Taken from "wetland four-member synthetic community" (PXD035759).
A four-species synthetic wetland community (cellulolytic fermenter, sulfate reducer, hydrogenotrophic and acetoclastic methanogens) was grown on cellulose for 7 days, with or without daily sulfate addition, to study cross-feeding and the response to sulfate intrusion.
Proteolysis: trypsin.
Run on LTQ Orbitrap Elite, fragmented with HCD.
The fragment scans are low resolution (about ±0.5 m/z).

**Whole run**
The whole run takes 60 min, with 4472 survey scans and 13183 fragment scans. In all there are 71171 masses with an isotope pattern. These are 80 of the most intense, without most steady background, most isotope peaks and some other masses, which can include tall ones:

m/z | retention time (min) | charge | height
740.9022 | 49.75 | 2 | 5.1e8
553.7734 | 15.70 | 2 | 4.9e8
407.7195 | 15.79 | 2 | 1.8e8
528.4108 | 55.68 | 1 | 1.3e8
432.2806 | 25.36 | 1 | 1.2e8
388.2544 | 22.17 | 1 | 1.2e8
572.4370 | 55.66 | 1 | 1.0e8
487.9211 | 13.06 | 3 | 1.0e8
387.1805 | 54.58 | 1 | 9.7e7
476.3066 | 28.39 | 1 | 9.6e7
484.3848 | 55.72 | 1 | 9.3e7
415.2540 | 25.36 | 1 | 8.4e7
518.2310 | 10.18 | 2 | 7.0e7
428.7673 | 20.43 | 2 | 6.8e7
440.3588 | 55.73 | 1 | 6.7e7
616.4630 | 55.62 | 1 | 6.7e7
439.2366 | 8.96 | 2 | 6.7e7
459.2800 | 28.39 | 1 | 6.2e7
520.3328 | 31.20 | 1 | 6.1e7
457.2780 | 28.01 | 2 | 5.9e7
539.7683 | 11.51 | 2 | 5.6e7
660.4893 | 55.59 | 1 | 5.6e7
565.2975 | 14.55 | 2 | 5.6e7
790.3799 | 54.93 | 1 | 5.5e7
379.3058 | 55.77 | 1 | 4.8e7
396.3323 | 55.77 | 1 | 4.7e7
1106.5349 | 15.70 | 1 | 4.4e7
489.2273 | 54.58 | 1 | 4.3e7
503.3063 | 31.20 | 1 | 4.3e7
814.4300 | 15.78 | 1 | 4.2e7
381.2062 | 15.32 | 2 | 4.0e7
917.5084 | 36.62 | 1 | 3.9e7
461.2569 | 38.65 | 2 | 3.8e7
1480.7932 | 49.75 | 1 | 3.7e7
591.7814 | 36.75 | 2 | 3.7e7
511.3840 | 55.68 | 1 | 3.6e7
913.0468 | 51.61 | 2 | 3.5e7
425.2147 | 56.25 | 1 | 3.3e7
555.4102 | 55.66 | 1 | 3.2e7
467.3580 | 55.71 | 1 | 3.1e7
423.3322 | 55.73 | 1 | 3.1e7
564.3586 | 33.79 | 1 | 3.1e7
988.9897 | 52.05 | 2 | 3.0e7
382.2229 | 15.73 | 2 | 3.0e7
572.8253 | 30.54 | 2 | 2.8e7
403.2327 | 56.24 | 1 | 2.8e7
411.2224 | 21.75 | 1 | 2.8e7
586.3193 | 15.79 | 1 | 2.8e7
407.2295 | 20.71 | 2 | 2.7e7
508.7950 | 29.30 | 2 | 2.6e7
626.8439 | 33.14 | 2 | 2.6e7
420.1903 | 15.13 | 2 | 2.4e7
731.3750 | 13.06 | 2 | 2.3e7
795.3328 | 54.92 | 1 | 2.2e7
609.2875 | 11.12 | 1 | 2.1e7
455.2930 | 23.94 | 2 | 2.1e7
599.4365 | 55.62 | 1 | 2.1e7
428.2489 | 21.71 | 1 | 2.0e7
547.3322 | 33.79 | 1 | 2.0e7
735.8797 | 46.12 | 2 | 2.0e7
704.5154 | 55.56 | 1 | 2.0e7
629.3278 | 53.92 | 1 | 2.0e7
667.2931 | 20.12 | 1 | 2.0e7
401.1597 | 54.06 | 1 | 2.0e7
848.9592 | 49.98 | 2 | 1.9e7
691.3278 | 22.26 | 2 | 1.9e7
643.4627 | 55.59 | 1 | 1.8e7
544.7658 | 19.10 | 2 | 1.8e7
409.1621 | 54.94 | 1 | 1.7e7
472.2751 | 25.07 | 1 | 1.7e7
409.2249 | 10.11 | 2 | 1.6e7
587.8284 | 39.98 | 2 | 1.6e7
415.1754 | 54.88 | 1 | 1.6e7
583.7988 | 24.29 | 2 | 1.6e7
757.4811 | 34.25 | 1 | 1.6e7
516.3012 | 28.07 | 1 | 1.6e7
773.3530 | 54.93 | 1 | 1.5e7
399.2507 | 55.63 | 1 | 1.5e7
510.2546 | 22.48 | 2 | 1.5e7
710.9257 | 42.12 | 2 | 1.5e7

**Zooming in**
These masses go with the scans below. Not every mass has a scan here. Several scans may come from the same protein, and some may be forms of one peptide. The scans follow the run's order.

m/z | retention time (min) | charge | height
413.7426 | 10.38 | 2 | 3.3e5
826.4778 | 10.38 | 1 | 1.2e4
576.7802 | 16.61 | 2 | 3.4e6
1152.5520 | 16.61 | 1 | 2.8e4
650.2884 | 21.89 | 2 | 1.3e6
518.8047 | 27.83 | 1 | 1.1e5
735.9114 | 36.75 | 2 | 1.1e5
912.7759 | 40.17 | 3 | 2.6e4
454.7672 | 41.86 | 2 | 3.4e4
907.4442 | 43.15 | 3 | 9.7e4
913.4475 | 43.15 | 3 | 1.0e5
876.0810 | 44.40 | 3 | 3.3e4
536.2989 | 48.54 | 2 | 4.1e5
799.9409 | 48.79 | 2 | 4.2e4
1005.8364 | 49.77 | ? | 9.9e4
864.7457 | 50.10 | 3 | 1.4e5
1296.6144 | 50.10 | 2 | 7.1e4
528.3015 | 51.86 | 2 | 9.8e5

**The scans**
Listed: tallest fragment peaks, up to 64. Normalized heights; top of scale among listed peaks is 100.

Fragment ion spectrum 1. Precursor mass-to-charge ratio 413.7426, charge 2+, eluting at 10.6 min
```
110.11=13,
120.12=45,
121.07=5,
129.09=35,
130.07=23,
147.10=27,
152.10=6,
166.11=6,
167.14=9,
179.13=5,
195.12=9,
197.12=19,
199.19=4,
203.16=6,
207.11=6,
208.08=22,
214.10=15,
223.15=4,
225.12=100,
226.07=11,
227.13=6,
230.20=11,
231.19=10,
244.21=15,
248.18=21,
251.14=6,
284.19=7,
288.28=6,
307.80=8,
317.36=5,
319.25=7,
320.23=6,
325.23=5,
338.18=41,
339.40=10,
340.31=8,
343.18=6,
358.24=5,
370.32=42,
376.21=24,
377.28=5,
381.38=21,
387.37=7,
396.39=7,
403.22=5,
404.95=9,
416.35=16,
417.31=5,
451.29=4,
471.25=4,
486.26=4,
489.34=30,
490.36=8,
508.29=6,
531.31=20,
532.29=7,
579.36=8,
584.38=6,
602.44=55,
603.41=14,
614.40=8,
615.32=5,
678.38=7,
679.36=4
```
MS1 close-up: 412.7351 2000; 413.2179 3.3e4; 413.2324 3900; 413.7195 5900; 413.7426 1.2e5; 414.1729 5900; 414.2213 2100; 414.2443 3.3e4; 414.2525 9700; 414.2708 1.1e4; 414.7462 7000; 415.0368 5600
Peak identities: 147.10: y1 +K, 248.18: y2 +T, 319.25: y3 +A, 376.21: y4 +G, 489.34: y5 +I, 602.44: y6 +L, 370.32: y7 2+ +H, 225.12: b2 +SH, 338.18: b3 +L, 451.29: b4 +I, 508.29: b5 +G, 579.36: b6 +A, 129.09: y1-H2O, 230.20: y2-H2O, 358.24: y4-H2O, 471.25: y5-H2O, 584.38: y6-H2O, 207.11: b2-H2O, 197.12: a2, 404.95: prec-H2O 2+, 110.11: imm(H), 377.28: y4 M+1, 603.41: y6 M+1
Rank 1: SHLIGATK
Match confidence: firm

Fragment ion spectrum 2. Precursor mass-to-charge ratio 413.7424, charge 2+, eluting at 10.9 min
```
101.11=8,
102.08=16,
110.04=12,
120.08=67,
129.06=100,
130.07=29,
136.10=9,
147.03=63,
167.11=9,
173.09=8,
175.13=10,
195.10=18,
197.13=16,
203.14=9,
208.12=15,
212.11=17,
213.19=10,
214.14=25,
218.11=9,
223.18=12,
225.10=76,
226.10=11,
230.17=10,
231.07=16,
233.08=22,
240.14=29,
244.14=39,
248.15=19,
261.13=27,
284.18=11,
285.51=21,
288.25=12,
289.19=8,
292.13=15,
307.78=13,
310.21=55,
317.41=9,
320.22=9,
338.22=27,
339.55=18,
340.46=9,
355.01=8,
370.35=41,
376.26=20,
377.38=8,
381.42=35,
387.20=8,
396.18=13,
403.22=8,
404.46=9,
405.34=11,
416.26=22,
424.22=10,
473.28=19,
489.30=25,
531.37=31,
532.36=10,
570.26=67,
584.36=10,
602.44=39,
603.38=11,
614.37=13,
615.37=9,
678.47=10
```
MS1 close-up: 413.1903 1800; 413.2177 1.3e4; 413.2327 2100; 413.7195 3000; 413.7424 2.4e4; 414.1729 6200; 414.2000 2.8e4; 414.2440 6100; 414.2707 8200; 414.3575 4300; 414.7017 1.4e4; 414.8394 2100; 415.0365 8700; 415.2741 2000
Same precursor as scan 1 and at about the same time. Shared peaks include that scan's b2, b3, y1, y2, y4, y5, y6 and y7 2+.
Peak identities: 147.03: y1 +K, 248.15: y2 +T, 376.26: y4 +GA, 489.30: y5 +I, 602.44: y6 +L, 370.35: y7 2+ +H, 225.10: b2 +SH, 338.22: b3 +L, 129.06: y1-H2O, 230.17: y2-H2O, 584.36: y6-H2O, 320.22: b3-H2O, 197.13: a2, 310.21: a3, 110.04: imm(H), 603.38: y6 M+1
Rank 1: SHLIGATK
Match confidence: firm

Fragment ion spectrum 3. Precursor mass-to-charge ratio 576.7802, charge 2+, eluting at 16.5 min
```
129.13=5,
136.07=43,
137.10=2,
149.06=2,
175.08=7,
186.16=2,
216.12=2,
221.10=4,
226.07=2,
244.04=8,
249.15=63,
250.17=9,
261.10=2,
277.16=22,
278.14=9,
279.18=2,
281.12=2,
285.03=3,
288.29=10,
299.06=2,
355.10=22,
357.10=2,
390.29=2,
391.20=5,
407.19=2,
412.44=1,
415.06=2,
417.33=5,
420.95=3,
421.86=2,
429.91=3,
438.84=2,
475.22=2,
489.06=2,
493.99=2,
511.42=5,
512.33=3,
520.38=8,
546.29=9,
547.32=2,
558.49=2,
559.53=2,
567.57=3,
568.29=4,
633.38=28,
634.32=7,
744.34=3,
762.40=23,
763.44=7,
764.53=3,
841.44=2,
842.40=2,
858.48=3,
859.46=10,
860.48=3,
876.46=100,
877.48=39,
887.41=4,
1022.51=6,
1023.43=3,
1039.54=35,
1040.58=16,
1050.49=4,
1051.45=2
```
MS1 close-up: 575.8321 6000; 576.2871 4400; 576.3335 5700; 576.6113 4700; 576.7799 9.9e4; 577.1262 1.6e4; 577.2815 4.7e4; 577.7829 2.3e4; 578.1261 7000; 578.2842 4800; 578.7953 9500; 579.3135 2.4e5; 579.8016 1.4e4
Peak identities: 175.08: y1 +R, 288.29: y2 +I, 417.33: y3 +E, 546.29: y4 +E, 633.38: y5 +S, 762.40: y6 +E, 876.46: y7 +N, 438.84: y7 2+, 1039.54: y8 +Y, 277.16: b2 +IY, 391.20: b3 +N, 744.34: y6-H2O, 858.48: y7-H2O, 859.46: y7-NH3, 1022.51: y8-NH3, 249.15: a2, 136.07: imm(Y), 547.32: y4 M+1, 634.32: y5 M+1, 763.44: y6 M+1, 860.48: y7-NH3 M+1, 877.48: y7 M+1, 1023.43: y8-NH3 M+1, 1040.58: y8 M+1
Rank 1: IYNESEEIR
Match confidence: firm

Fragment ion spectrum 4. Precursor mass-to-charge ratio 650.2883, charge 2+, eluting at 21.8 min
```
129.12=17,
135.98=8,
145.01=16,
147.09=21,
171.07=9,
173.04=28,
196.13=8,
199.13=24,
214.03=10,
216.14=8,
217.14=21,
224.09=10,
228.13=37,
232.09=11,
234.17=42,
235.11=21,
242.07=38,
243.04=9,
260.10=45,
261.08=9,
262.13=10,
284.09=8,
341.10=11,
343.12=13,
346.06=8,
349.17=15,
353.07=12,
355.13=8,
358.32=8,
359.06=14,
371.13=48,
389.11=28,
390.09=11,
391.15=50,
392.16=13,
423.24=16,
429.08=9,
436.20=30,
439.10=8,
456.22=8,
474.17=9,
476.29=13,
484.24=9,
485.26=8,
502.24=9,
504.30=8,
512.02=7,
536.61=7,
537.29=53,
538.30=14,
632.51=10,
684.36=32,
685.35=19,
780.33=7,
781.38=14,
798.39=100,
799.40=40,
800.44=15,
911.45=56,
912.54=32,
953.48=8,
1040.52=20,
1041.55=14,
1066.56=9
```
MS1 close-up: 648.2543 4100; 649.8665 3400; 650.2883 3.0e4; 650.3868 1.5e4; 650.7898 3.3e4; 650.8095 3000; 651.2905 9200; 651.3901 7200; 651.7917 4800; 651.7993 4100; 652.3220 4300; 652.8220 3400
Peak identities: 147.09: y1 +K, 234.17: y2 +S, 349.17: y3 +D, 436.20: y4 +S, 537.29: y5 +T, 684.36: y6 +F, 798.39: y7 +N, 911.45: y8 +I, 456.22: y8 2+, 1040.52: y9 +E, 173.04: b2 +DG, 260.10: b3 +S, 389.11: b4 +E, 502.24: b5 +I, 1066.56: b10, 129.12: y1-H2O, 216.14: y2-H2O, 217.14: y2-NH3, 780.33: y7-H2O, 781.38: y7-NH3, 242.07: b3-H2O, 371.13: b4-H2O, 484.24: b5-H2O, 145.01: a2, 232.09: a3, 474.17: a5, 538.30: y5 M+1, 685.35: y6 M+1, 799.40: y7 M+1, 912.54: y8 M+1, 1041.55: y9 M+1
Rank 1: DGSEINFTSDSK
Match confidence: firm

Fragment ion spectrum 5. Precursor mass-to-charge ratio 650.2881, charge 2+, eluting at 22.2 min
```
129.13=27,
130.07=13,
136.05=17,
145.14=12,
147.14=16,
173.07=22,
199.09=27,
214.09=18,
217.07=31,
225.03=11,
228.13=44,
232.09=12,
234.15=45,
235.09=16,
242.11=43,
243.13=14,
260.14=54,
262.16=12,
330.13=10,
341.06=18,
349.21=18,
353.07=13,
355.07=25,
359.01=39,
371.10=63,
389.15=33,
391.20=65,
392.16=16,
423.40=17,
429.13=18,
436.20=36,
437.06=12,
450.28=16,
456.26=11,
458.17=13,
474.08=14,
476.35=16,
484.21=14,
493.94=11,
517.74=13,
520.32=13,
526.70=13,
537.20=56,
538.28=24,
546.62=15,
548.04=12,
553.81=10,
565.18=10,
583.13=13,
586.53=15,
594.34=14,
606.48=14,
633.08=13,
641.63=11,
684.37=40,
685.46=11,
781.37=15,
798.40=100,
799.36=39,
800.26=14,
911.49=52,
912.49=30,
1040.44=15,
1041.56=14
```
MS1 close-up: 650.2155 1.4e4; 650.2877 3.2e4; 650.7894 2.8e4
Same precursor as scan 4 and at about the same time. The peaks in common include that scan's y3, y4, y5, y6, y7, y8, y8 2+ and y9.
Peak identities: 147.14: y1 +K, 234.15: y2 +S, 349.21: y3 +D, 436.20: y4 +S, 537.20: y5 +T, 684.37: y6 +F, 798.40: y7 +N, 911.49: y8 +I, 456.26: y8 2+, 1040.44: y9 +E, 173.07: b2 +DG, 260.14: b3 +S, 389.15: b4 +E, 129.13: y1-H2O, 781.37: y7-NH3, 242.11: b3-H2O, 371.10: b4-H2O, 484.21: b5-H2O, 145.14: a2, 232.09: a3, 437.06: y4 M+1, 538.28: y5 M+1, 685.46: y6 M+1, 799.36: y7 M+1, 912.49: y8 M+1
Rank 1: DGSEINFTSDSK
Match confidence: firm

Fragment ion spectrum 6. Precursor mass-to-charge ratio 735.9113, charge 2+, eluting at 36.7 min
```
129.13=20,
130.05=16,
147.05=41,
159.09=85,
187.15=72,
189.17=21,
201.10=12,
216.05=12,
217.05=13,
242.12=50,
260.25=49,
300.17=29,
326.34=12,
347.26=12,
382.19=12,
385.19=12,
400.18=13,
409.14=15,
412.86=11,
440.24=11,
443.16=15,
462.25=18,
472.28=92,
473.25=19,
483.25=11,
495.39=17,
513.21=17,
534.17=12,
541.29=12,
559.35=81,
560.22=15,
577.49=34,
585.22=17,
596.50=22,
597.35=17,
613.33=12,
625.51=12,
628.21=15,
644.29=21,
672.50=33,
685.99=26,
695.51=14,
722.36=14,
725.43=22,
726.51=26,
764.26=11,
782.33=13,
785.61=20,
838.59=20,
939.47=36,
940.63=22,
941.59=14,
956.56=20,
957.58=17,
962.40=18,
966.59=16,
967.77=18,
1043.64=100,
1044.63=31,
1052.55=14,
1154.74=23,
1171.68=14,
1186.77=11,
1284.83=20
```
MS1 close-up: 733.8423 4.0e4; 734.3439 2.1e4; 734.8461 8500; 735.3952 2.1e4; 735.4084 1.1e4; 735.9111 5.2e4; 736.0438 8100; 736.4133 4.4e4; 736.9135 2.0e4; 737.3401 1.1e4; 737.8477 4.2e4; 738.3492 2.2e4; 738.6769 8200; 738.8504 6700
Peak identities: 147.05: y1 +K, 260.25: y2 +I, 472.28: y4 +PD, 559.35: y5 +S, 672.50: y6 +I, 785.61: y7 +L, 956.56: y9 +GN, 1043.64: y10 +S, 1171.68: y11 +Q, 1284.83: y12 +L, 187.15: b2 +SV, 300.17: b3 +L, 129.13: y1-H2O, 242.12: y2-H2O, 541.29: y5-H2O, 1154.74: y11-NH3, 577.49: y11-H2O 2+, 159.09: a2, 400.18: a4, 473.25: y4 M+1, 560.22: y5 M+1, 1044.63: y10 M+1
Rank 1: SVLQSGNLISPDIK
Match confidence: firm

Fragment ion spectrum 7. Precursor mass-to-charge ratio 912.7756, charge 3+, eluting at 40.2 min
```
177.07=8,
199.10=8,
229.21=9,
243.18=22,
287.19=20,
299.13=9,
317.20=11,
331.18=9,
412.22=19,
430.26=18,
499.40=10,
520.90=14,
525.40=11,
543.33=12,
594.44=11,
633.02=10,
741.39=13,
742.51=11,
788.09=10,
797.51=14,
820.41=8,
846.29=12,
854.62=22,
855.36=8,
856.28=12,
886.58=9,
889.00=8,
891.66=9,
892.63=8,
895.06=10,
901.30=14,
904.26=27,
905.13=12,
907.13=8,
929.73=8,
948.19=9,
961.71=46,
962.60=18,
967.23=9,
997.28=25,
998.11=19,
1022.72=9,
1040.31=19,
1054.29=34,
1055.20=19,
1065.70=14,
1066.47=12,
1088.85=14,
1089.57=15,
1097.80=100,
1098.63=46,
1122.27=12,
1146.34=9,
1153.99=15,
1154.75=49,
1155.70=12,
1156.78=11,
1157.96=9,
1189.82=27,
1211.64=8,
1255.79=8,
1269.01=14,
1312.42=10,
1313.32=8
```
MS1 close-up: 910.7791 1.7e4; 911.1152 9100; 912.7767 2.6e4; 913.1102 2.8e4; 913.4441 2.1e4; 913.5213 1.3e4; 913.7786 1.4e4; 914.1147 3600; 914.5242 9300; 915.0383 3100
Peak identities: 594.44: y5, 741.39: y6 +F, 856.28: y7 +D, 520.90: y9 2+ +AL, 854.62: y16 2+, 904.26: y17 2+ +V, 961.71: y18 2+ +D, 997.28: y19 2+ +A, 1054.29: y20 2+ +N, 1097.80: y21 2+ +S, 1153.99: y22 2+ +L, 1189.82: y23 2+ +A, 1269.01: y25 2+ +GT, 1312.42: y26 2+ +S, 430.26: b5, 543.33: b6 +L, 412.22: b5-H2O, 525.40: b6-H2O, 331.18: a4, 797.51: y15 2+ or b9-H2O, 907.13: prec-H2O 3+
Rank 1: LSGTALSNADVNGD[Dehydrated]GQVDALDFATM[Oxidation]KK
Match confidence: fair
Alternative assignments: LSGTALSNADVNGDGQVD[Dehydrated]ALDFATM[Oxidation]KK [speculative]

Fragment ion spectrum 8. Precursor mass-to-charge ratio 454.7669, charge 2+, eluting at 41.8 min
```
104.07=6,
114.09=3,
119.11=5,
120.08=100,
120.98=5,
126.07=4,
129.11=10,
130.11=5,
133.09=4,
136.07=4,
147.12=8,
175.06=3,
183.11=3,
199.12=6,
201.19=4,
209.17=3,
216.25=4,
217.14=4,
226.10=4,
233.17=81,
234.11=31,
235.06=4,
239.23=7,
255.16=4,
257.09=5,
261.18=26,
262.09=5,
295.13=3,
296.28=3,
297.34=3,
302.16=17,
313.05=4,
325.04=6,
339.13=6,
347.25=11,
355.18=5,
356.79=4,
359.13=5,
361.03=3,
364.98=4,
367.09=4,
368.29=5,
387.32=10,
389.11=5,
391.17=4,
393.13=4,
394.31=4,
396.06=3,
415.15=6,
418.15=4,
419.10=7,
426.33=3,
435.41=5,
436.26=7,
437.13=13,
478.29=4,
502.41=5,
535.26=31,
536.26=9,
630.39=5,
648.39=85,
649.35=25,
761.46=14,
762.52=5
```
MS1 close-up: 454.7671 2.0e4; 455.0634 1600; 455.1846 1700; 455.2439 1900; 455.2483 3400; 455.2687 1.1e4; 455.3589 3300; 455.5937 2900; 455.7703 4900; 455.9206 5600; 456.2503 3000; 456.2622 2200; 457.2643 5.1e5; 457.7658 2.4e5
Peak identities: 147.12: y1 +K, 347.25: y3 +IS, 478.29: y4 +M, 535.26: y5 +G, 648.39: y6 +L, 761.46: y7 +L, 261.18: b2 +FL, 129.11: y1-H2O, 217.14: y2-NH3, 630.39: y6-H2O, 233.17: a2, 104.07: imm(M), 536.26: y5 M+1, 649.35: y6 M+1
Rank 1: FLLGMISK
Match confidence: firm

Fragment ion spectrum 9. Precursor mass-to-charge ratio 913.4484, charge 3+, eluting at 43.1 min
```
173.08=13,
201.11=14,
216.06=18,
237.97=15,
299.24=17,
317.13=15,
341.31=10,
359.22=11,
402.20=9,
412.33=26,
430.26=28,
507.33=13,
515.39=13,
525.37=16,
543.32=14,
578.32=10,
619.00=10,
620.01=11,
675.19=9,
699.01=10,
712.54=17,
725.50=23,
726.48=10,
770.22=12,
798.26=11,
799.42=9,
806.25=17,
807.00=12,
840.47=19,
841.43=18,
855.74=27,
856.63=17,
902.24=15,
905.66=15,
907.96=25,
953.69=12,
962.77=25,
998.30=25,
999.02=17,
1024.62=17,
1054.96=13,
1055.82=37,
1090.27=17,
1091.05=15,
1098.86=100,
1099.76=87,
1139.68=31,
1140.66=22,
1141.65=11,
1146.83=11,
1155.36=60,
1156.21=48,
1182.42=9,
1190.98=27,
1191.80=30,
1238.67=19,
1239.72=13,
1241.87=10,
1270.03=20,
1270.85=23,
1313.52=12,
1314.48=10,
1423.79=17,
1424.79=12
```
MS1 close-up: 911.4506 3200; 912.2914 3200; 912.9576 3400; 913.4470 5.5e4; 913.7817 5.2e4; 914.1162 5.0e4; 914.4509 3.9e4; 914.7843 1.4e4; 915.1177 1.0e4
Peak identities: 507.33: y4, 578.32: y5 +A, 725.50: y6 +F, 840.47: y7 +D, 1024.62: y9 +AL, 1139.68: y10 +D, 1238.67: y11 +V, 620.01: y11 2+, 1423.79: y13 +GQ, 712.54: y13 2+, 770.22: y14 2+ +D, 855.74: y16 2+ +NG, 962.77: y18 2+ +DV, 998.30: y19 2+ +A, 1054.96: y20 2+ +N, 1098.86: y21 2+ +S, 1155.36: y22 2+ +L, 201.11: b2 +LS, 359.22: b4 +GT, 430.26: b5 +A, 543.32: b6 +L, 341.31: b4-H2O, 525.37: b6-H2O, 173.08: a2, 515.39: a6 or b11 2+, 953.69: y8 or y18-H2O 2+, 726.48: y6 M+1, 1140.66: y10 M+1, 1239.72: y11 M+1, 1424.79: y13 M+1
Rank 1: LSGTALSNADVNGDGQVDALDFATMKK
Match confidence: firm

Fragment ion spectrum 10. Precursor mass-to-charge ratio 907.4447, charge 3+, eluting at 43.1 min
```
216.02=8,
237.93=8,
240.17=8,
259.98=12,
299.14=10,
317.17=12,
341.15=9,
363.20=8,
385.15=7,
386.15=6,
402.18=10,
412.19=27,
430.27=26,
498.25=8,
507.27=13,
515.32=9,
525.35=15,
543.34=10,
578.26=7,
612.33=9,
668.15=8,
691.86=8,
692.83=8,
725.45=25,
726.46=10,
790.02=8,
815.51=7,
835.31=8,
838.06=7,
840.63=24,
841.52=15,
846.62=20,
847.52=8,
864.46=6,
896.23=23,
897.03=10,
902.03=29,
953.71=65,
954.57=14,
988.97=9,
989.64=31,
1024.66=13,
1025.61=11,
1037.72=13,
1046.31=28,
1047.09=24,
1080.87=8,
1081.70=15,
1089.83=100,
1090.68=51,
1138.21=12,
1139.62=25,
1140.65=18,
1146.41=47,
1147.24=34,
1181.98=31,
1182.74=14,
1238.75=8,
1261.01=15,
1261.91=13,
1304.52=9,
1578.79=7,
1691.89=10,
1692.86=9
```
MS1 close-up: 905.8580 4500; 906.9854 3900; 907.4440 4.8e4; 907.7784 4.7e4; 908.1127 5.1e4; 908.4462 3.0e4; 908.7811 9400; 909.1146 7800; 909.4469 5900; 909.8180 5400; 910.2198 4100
Compared with scan 9, this peptide measures about 18.01 Da lighter. Recurring here: scan 9's b5, b6, y4, y5, y6, y9, y10 and y11. Shifted by that mass, divided by the ion's charge: that scan's y16 2+ to 846.62, y18 2+ to 953.71, y19 2+ to 988.97, y20 2+ to 1046.31, y21 2+ to 1089.83.
Peak identities: 507.27: y4, 578.26: y5 +A, 725.45: y6 +F, 363.20: y6 2+, 1024.66: y9 +ALD, 1139.62: y10 +D, 1238.75: y11 +V, 1691.89: y16, 846.62: y16 2+, 896.23: y17 2+ +V, 953.71: y18 2+ +D, 988.97: y19 2+ +A, 1046.31: y20 2+ +N, 1089.83: y21 2+ +S, 1146.41: y22 2+ +L, 1181.98: y23 2+ +A, 1261.01: y25 2+ +GT, 1304.52: y26 2+ +S, 430.27: b5, 543.34: b6 +L, 815.51: b9 +SNA, 240.17: b3-H2O, 341.15: b4-H2O, 412.19: b5-H2O, 525.35: b6-H2O, 612.33: b7-H2O, 515.32: a6 or b11 2+, 1025.61: y9 M+1, 1140.65: y10 M+1, 1692.86: y16 M+1
Rank 1: LSGTALSNADVNGD[Dehydrated]GQVDALDFATMKK
Match confidence: fair
Alternative assignments: LSGTALSNAD[Dehydrated]VNGDGQVDALDFATMKK [speculative]

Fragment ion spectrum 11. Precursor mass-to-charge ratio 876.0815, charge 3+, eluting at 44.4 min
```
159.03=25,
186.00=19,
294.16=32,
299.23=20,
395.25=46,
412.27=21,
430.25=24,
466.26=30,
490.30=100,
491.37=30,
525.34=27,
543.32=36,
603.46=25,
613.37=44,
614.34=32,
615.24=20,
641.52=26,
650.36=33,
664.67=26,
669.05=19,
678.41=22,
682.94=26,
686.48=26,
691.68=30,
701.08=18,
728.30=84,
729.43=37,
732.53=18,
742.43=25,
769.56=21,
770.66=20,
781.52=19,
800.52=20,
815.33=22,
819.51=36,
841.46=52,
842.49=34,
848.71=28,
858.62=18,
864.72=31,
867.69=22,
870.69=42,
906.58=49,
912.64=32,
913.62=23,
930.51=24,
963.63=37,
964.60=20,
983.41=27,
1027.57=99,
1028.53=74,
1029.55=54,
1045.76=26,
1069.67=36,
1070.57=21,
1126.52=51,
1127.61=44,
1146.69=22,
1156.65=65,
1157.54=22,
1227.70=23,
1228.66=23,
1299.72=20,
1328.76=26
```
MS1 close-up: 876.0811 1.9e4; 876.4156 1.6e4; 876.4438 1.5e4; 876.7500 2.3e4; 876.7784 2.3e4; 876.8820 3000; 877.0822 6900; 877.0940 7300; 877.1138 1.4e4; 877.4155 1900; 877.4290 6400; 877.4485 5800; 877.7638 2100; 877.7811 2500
Compared with scan 9, the neutral mass is about 112.10 Da lighter. Recurring here: scan 9's b5 and b6. Shifted by that mass: that scan's y4 to 395.25 (y3 here), y5 to 466.26 (y4 here), y6 to 613.37 (y5 here), y7 to 728.30 (y6 here), y9 to 912.64 (y8 here).
Peak identities: 294.16: y2 +M[Oxidation]K, 395.25: y3 +T, 466.26: y4 +A, 613.37: y5 +F, 728.30: y6 +D, 841.46: y7 +L, 912.64: y8 +A, 1027.57: y9 +D, 1126.52: y10 +V, 742.43: y14 2+, 906.58: y17 2+ +DVN, 430.25: b5, 543.32: b6 +L, 815.33: b9 +SNA, 930.51: b10 +D, 800.52: b17 2+, 412.27: b5-H2O, 525.34: b6-H2O, 729.43: y6 M+1, 842.49: y7 M+1, 913.62: y8 M+1, 1028.53: y9 M+1, 1127.61: y10 M+1
Rank 1: LSGTALSNADVNGDGQVDALDFATM[Oxidation]K
Match confidence: firm

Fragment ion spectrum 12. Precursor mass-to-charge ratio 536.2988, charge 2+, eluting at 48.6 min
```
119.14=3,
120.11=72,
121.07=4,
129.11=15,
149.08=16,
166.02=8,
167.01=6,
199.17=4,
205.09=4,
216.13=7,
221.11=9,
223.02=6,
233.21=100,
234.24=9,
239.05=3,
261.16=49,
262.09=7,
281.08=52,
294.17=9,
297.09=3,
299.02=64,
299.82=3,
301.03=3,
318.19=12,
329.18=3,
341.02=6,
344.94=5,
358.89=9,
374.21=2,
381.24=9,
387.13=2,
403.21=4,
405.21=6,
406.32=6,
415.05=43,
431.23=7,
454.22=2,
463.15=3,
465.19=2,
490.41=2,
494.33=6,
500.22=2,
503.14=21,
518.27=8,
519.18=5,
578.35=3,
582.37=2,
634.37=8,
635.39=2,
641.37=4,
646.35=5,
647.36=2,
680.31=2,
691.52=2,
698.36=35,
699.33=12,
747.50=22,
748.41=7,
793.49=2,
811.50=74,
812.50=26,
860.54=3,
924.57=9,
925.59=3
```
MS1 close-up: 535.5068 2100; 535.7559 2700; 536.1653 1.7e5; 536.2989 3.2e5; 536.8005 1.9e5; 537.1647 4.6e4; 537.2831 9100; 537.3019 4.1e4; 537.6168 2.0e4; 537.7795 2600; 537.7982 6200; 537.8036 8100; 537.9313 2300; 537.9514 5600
Against scan 8, the neutral mass is about 163.06 Da heavier. Recurring here: that scan's b2. Moved by the same mass: that scan's y4 to 641.37 (y5 here), y5 to 698.36 (y6 here), y6 to 811.50 (y7 here), y7 to 924.57 (y8 here).
Peak identities: 166.02: y1 +F, 294.17: y2 +K, 381.24: y3 +S, 494.33: y4 +I, 641.37: y5 +M[Oxidation], 698.36: y6 +G, 811.50: y7 +L, 924.57: y8 +L, 261.16: b2 +FL, 374.21: b3 +L, 431.23: b4 +G, 578.35: b5 +M[Oxidation], 691.52: b6 +I, 149.08: y1-NH3, 680.31: y6-H2O, 793.49: y7-H2O, 233.21: a2, 699.33: y6 M+1, 812.50: y7 M+1, 925.59: y8 M+1
Rank 1: FLLGM[Oxidation]ISKF
Match confidence: firm

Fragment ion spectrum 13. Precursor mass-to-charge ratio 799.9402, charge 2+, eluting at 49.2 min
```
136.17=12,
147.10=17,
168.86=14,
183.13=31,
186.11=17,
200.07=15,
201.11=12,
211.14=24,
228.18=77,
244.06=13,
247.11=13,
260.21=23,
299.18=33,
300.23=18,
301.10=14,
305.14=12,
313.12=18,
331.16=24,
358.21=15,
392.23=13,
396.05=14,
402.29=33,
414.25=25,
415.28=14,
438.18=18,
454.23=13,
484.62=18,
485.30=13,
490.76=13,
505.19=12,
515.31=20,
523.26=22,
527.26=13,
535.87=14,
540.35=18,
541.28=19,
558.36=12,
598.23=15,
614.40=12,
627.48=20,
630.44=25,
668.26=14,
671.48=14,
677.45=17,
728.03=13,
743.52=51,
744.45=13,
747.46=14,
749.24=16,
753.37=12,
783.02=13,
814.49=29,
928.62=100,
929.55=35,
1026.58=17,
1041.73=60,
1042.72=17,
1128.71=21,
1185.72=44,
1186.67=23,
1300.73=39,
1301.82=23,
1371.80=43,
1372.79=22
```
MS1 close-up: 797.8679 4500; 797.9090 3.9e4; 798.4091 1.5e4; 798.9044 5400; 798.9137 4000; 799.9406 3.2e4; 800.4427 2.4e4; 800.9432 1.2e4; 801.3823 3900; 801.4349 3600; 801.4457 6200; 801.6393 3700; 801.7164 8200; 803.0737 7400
Peak identities: 147.10: y1 +K, 260.21: y2 +L, 331.16: y3 +A, 402.29: y4 +A, 515.31: y5 +I, 630.44: y6 +D, 743.52: y7 +L, 814.49: y8 +A, 928.62: y9 +N, 1041.73: y10 +I, 1128.71: y11 +S, 1185.72: y12 +G, 1300.73: y13 +D, 1371.80: y14 +A, 228.18: b2 +LN, 299.18: b3 +A, 414.25: b4 +D, 558.36: b6 +GS, 671.48: b7 +I, 211.14: b2-NH3, 454.23: b5-NH3, 540.35: b6-H2O, 541.28: b6-NH3, 744.45: y7 M+1, 929.55: y9 M+1, 1042.72: y10 M+1, 1186.67: y12 M+1, 1301.82: y13 M+1, 1372.79: y14 M+1
Rank 1: LNADGSINALDIAALK
Match confidence: firm

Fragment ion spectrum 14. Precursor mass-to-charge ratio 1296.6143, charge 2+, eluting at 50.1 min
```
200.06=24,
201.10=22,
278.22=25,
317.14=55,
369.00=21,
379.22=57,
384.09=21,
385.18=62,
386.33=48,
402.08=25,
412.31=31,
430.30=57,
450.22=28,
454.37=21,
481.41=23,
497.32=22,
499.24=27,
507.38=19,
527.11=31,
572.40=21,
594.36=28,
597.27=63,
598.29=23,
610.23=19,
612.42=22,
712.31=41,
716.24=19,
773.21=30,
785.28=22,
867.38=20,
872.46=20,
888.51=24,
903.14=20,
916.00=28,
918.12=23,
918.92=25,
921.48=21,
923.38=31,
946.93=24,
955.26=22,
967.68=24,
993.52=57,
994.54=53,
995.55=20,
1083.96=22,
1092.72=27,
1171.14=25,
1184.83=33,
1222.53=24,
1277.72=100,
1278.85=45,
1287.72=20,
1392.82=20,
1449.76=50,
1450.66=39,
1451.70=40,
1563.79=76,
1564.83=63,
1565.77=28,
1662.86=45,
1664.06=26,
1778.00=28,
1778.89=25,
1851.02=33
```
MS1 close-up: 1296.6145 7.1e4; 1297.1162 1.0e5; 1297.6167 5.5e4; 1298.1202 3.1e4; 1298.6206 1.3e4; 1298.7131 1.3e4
Compared with scan 11, this peptide measures about 34.01 Da lighter. Shared peaks include scan 11's b5. Shifted by that mass: scan 11's y9 to 993.52, y10 to 1092.72.
Peak identities: 278.22: y2 +MK, 379.22: y3 +T, 450.22: y4 +A, 597.27: y5 +F, 712.31: y6 +D, 993.52: y9 +D[Dehydrated]AL, 1092.72: y10 +V, 1277.72: y12 +GQ, 1392.82: y13 +D, 1449.76: y14 +G, 1563.79: y15 +N, 1662.86: y16 +V, 1778.00: y17 +D, 430.30: b5, 916.00: y18-H2O 2+, 412.31: b5-H2O, 612.42: b7-H2O, 598.29: y5 M+1, 1278.85: y12 M+1, 1450.66: y14 M+1, 1564.83: y15 M+1, 1664.06: y16 M+1, 1778.89: y17 M+1
Rank 1: LSGTALSNADVNGDGQVD[Dehydrated]ALDFATMK
Match confidence: good

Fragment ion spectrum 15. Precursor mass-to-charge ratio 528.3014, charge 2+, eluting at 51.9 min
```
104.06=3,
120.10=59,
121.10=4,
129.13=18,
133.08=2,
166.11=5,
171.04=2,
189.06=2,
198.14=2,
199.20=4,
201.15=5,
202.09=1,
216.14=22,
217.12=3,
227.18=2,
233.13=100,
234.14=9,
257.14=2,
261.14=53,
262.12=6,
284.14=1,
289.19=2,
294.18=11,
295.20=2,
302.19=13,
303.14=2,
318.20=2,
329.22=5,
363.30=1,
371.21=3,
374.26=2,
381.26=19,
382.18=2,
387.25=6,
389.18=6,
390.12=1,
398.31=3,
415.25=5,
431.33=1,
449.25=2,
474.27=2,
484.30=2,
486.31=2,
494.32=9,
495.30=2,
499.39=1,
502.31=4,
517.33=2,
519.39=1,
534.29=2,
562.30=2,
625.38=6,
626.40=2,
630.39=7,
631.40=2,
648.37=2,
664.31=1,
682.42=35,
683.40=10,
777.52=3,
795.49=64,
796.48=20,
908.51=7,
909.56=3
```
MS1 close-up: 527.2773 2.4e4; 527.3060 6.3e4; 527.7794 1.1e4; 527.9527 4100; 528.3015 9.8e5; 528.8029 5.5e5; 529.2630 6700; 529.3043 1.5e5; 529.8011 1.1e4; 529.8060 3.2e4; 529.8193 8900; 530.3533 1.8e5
Compared with scan 12, the neutral mass is about 15.99 Da lighter. The peaks in common include that scan's b2, b3, b4, y1, y2, y3 and y4. Shifted by that mass: scan 12's b5 to 562.30, y5 to 625.38, y6 to 682.42, y7 to 795.49, y8 to 908.51.
Peak identities: 166.11: y1 +F, 294.18: y2 +K, 381.26: y3 +S, 494.32: y4 +I, 625.38: y5 +M, 682.42: y6 +G, 795.49: y7 +L, 398.31: y7 2+, 908.51: y8 +L, 261.14: b2 +FL, 374.26: b3 +L, 431.33: b4 +G, 562.30: b5 +M, 777.52: y7-H2O, 233.13: a2, 104.06: imm(M), 382.18: y3 M+1, 495.30: y4 M+1, 626.40: y5 M+1, 683.40: y6 M+1, 796.48: y7 M+1, 909.56: y8 M+1
Rank 1: FLLGMISKF
Match confidence: firm

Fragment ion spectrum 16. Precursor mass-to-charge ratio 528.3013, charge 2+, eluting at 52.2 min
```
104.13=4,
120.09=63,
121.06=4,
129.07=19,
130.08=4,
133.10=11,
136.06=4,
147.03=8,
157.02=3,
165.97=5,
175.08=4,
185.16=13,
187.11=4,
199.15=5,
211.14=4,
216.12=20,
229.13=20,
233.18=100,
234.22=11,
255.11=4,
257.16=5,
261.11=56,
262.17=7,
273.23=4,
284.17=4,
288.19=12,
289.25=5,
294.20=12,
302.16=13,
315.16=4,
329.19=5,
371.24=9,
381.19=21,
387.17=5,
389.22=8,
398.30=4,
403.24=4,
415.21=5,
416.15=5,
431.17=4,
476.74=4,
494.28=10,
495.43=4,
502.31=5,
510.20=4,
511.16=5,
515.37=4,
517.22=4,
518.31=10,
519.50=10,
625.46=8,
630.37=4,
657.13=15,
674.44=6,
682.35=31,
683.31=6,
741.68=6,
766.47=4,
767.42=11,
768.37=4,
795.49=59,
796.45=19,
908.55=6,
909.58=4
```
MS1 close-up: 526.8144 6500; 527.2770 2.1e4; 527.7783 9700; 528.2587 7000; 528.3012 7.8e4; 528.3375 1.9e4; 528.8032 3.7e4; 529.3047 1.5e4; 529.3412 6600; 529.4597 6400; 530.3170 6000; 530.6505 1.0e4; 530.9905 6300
Same precursor as scan 15 and at about the same time. Shared peaks include scan 15's y2, y3, y4, y5, y6, y7, y7 2+ and y8.
Peak identities: 165.97: y1 +F, 294.20: y2 +K, 381.19: y3 +S, 494.28: y4 +I, 625.46: y5 +M, 682.35: y6 +G, 795.49: y7 +L, 398.30: y7 2+, 908.55: y8 +L, 261.11: b2 +FL, 431.17: b4 +LG, 233.18: a2, 403.24: a4, 104.13: imm(M), 495.43: y4 M+1, 683.31: y6 M+1, 796.45: y7 M+1, 909.58: y8 M+1
Rank 1: FLLGMISKF
Match confidence: firm

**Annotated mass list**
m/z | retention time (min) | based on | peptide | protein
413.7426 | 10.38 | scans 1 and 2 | SHLIGATK | Endo-1,4-beta-xylanase (B8I7X1)
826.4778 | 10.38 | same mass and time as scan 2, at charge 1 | SHLIGATK | Endo-1,4-beta-xylanase (B8I7X1)
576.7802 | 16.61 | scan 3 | IYNESEEIR | Uncharacterized protein (B8HZS3)
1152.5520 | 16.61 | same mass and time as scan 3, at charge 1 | IYNESEEIR | Uncharacterized protein (B8HZS3)
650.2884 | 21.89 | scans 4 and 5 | DGSEINFTSDSK | Uncharacterized protein (B8HZS3)
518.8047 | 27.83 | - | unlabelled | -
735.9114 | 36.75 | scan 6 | SVLQSGNLISPDIK | Uncharacterized protein (B8HZS3)
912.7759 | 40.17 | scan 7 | LSGTALSNADVNGD[Dehydrated]GQVDALDFATM[Oxidation]KK (uncertain) | Endo-1,4-beta-xylanase (B8I7X1), if the peptide is right
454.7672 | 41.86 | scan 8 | FLLGMISK | Endo-1,4-beta-xylanase (B8I7X1)
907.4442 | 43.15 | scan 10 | LSGTALSNADVNGD[Dehydrated]GQVDALDFATMKK (uncertain) | Endo-1,4-beta-xylanase (B8I7X1), if the peptide is right
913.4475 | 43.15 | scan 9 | LSGTALSNADVNGDGQVDALDFATMKK | Endo-1,4-beta-xylanase (B8I7X1)
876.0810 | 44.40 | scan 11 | LSGTALSNADVNGDGQVDALDFATM[Oxidation]K | Endo-1,4-beta-xylanase (B8I7X1)
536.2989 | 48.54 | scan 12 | FLLGM[Oxidation]ISKF | Endo-1,4-beta-xylanase (B8I7X1)
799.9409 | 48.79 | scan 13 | LNADGSINALDIAALK | Endo-1,4-beta-xylanase (B8I7X1)
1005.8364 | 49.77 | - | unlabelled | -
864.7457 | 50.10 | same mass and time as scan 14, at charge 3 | LSGTALSNADVNGDGQVD[Dehydrated]ALDFATMK | Endo-1,4-beta-xylanase (B8I7X1)
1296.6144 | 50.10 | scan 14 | LSGTALSNADVNGDGQVD[Dehydrated]ALDFATMK | Endo-1,4-beta-xylanase (B8I7X1)
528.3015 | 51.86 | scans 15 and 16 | FLLGMISKF | Endo-1,4-beta-xylanase (B8I7X1)

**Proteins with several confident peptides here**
- Scans 1, 2, 8, 9, 11, 12, 13, 14, 15 and 16: 6 peptides of Endo-1,4-beta-xylanase (Ccel_0750, B8I7X1). These scans cover residues 239-298 of its 298 residues. Scans 7 and 10 may belong here too.
- Scans 3, 4, 5 and 6: 3 peptides of Uncharacterized protein (Ccel_1064, B8HZS3). These scans cover residues 121-132 and 204-226 of its 230 residues.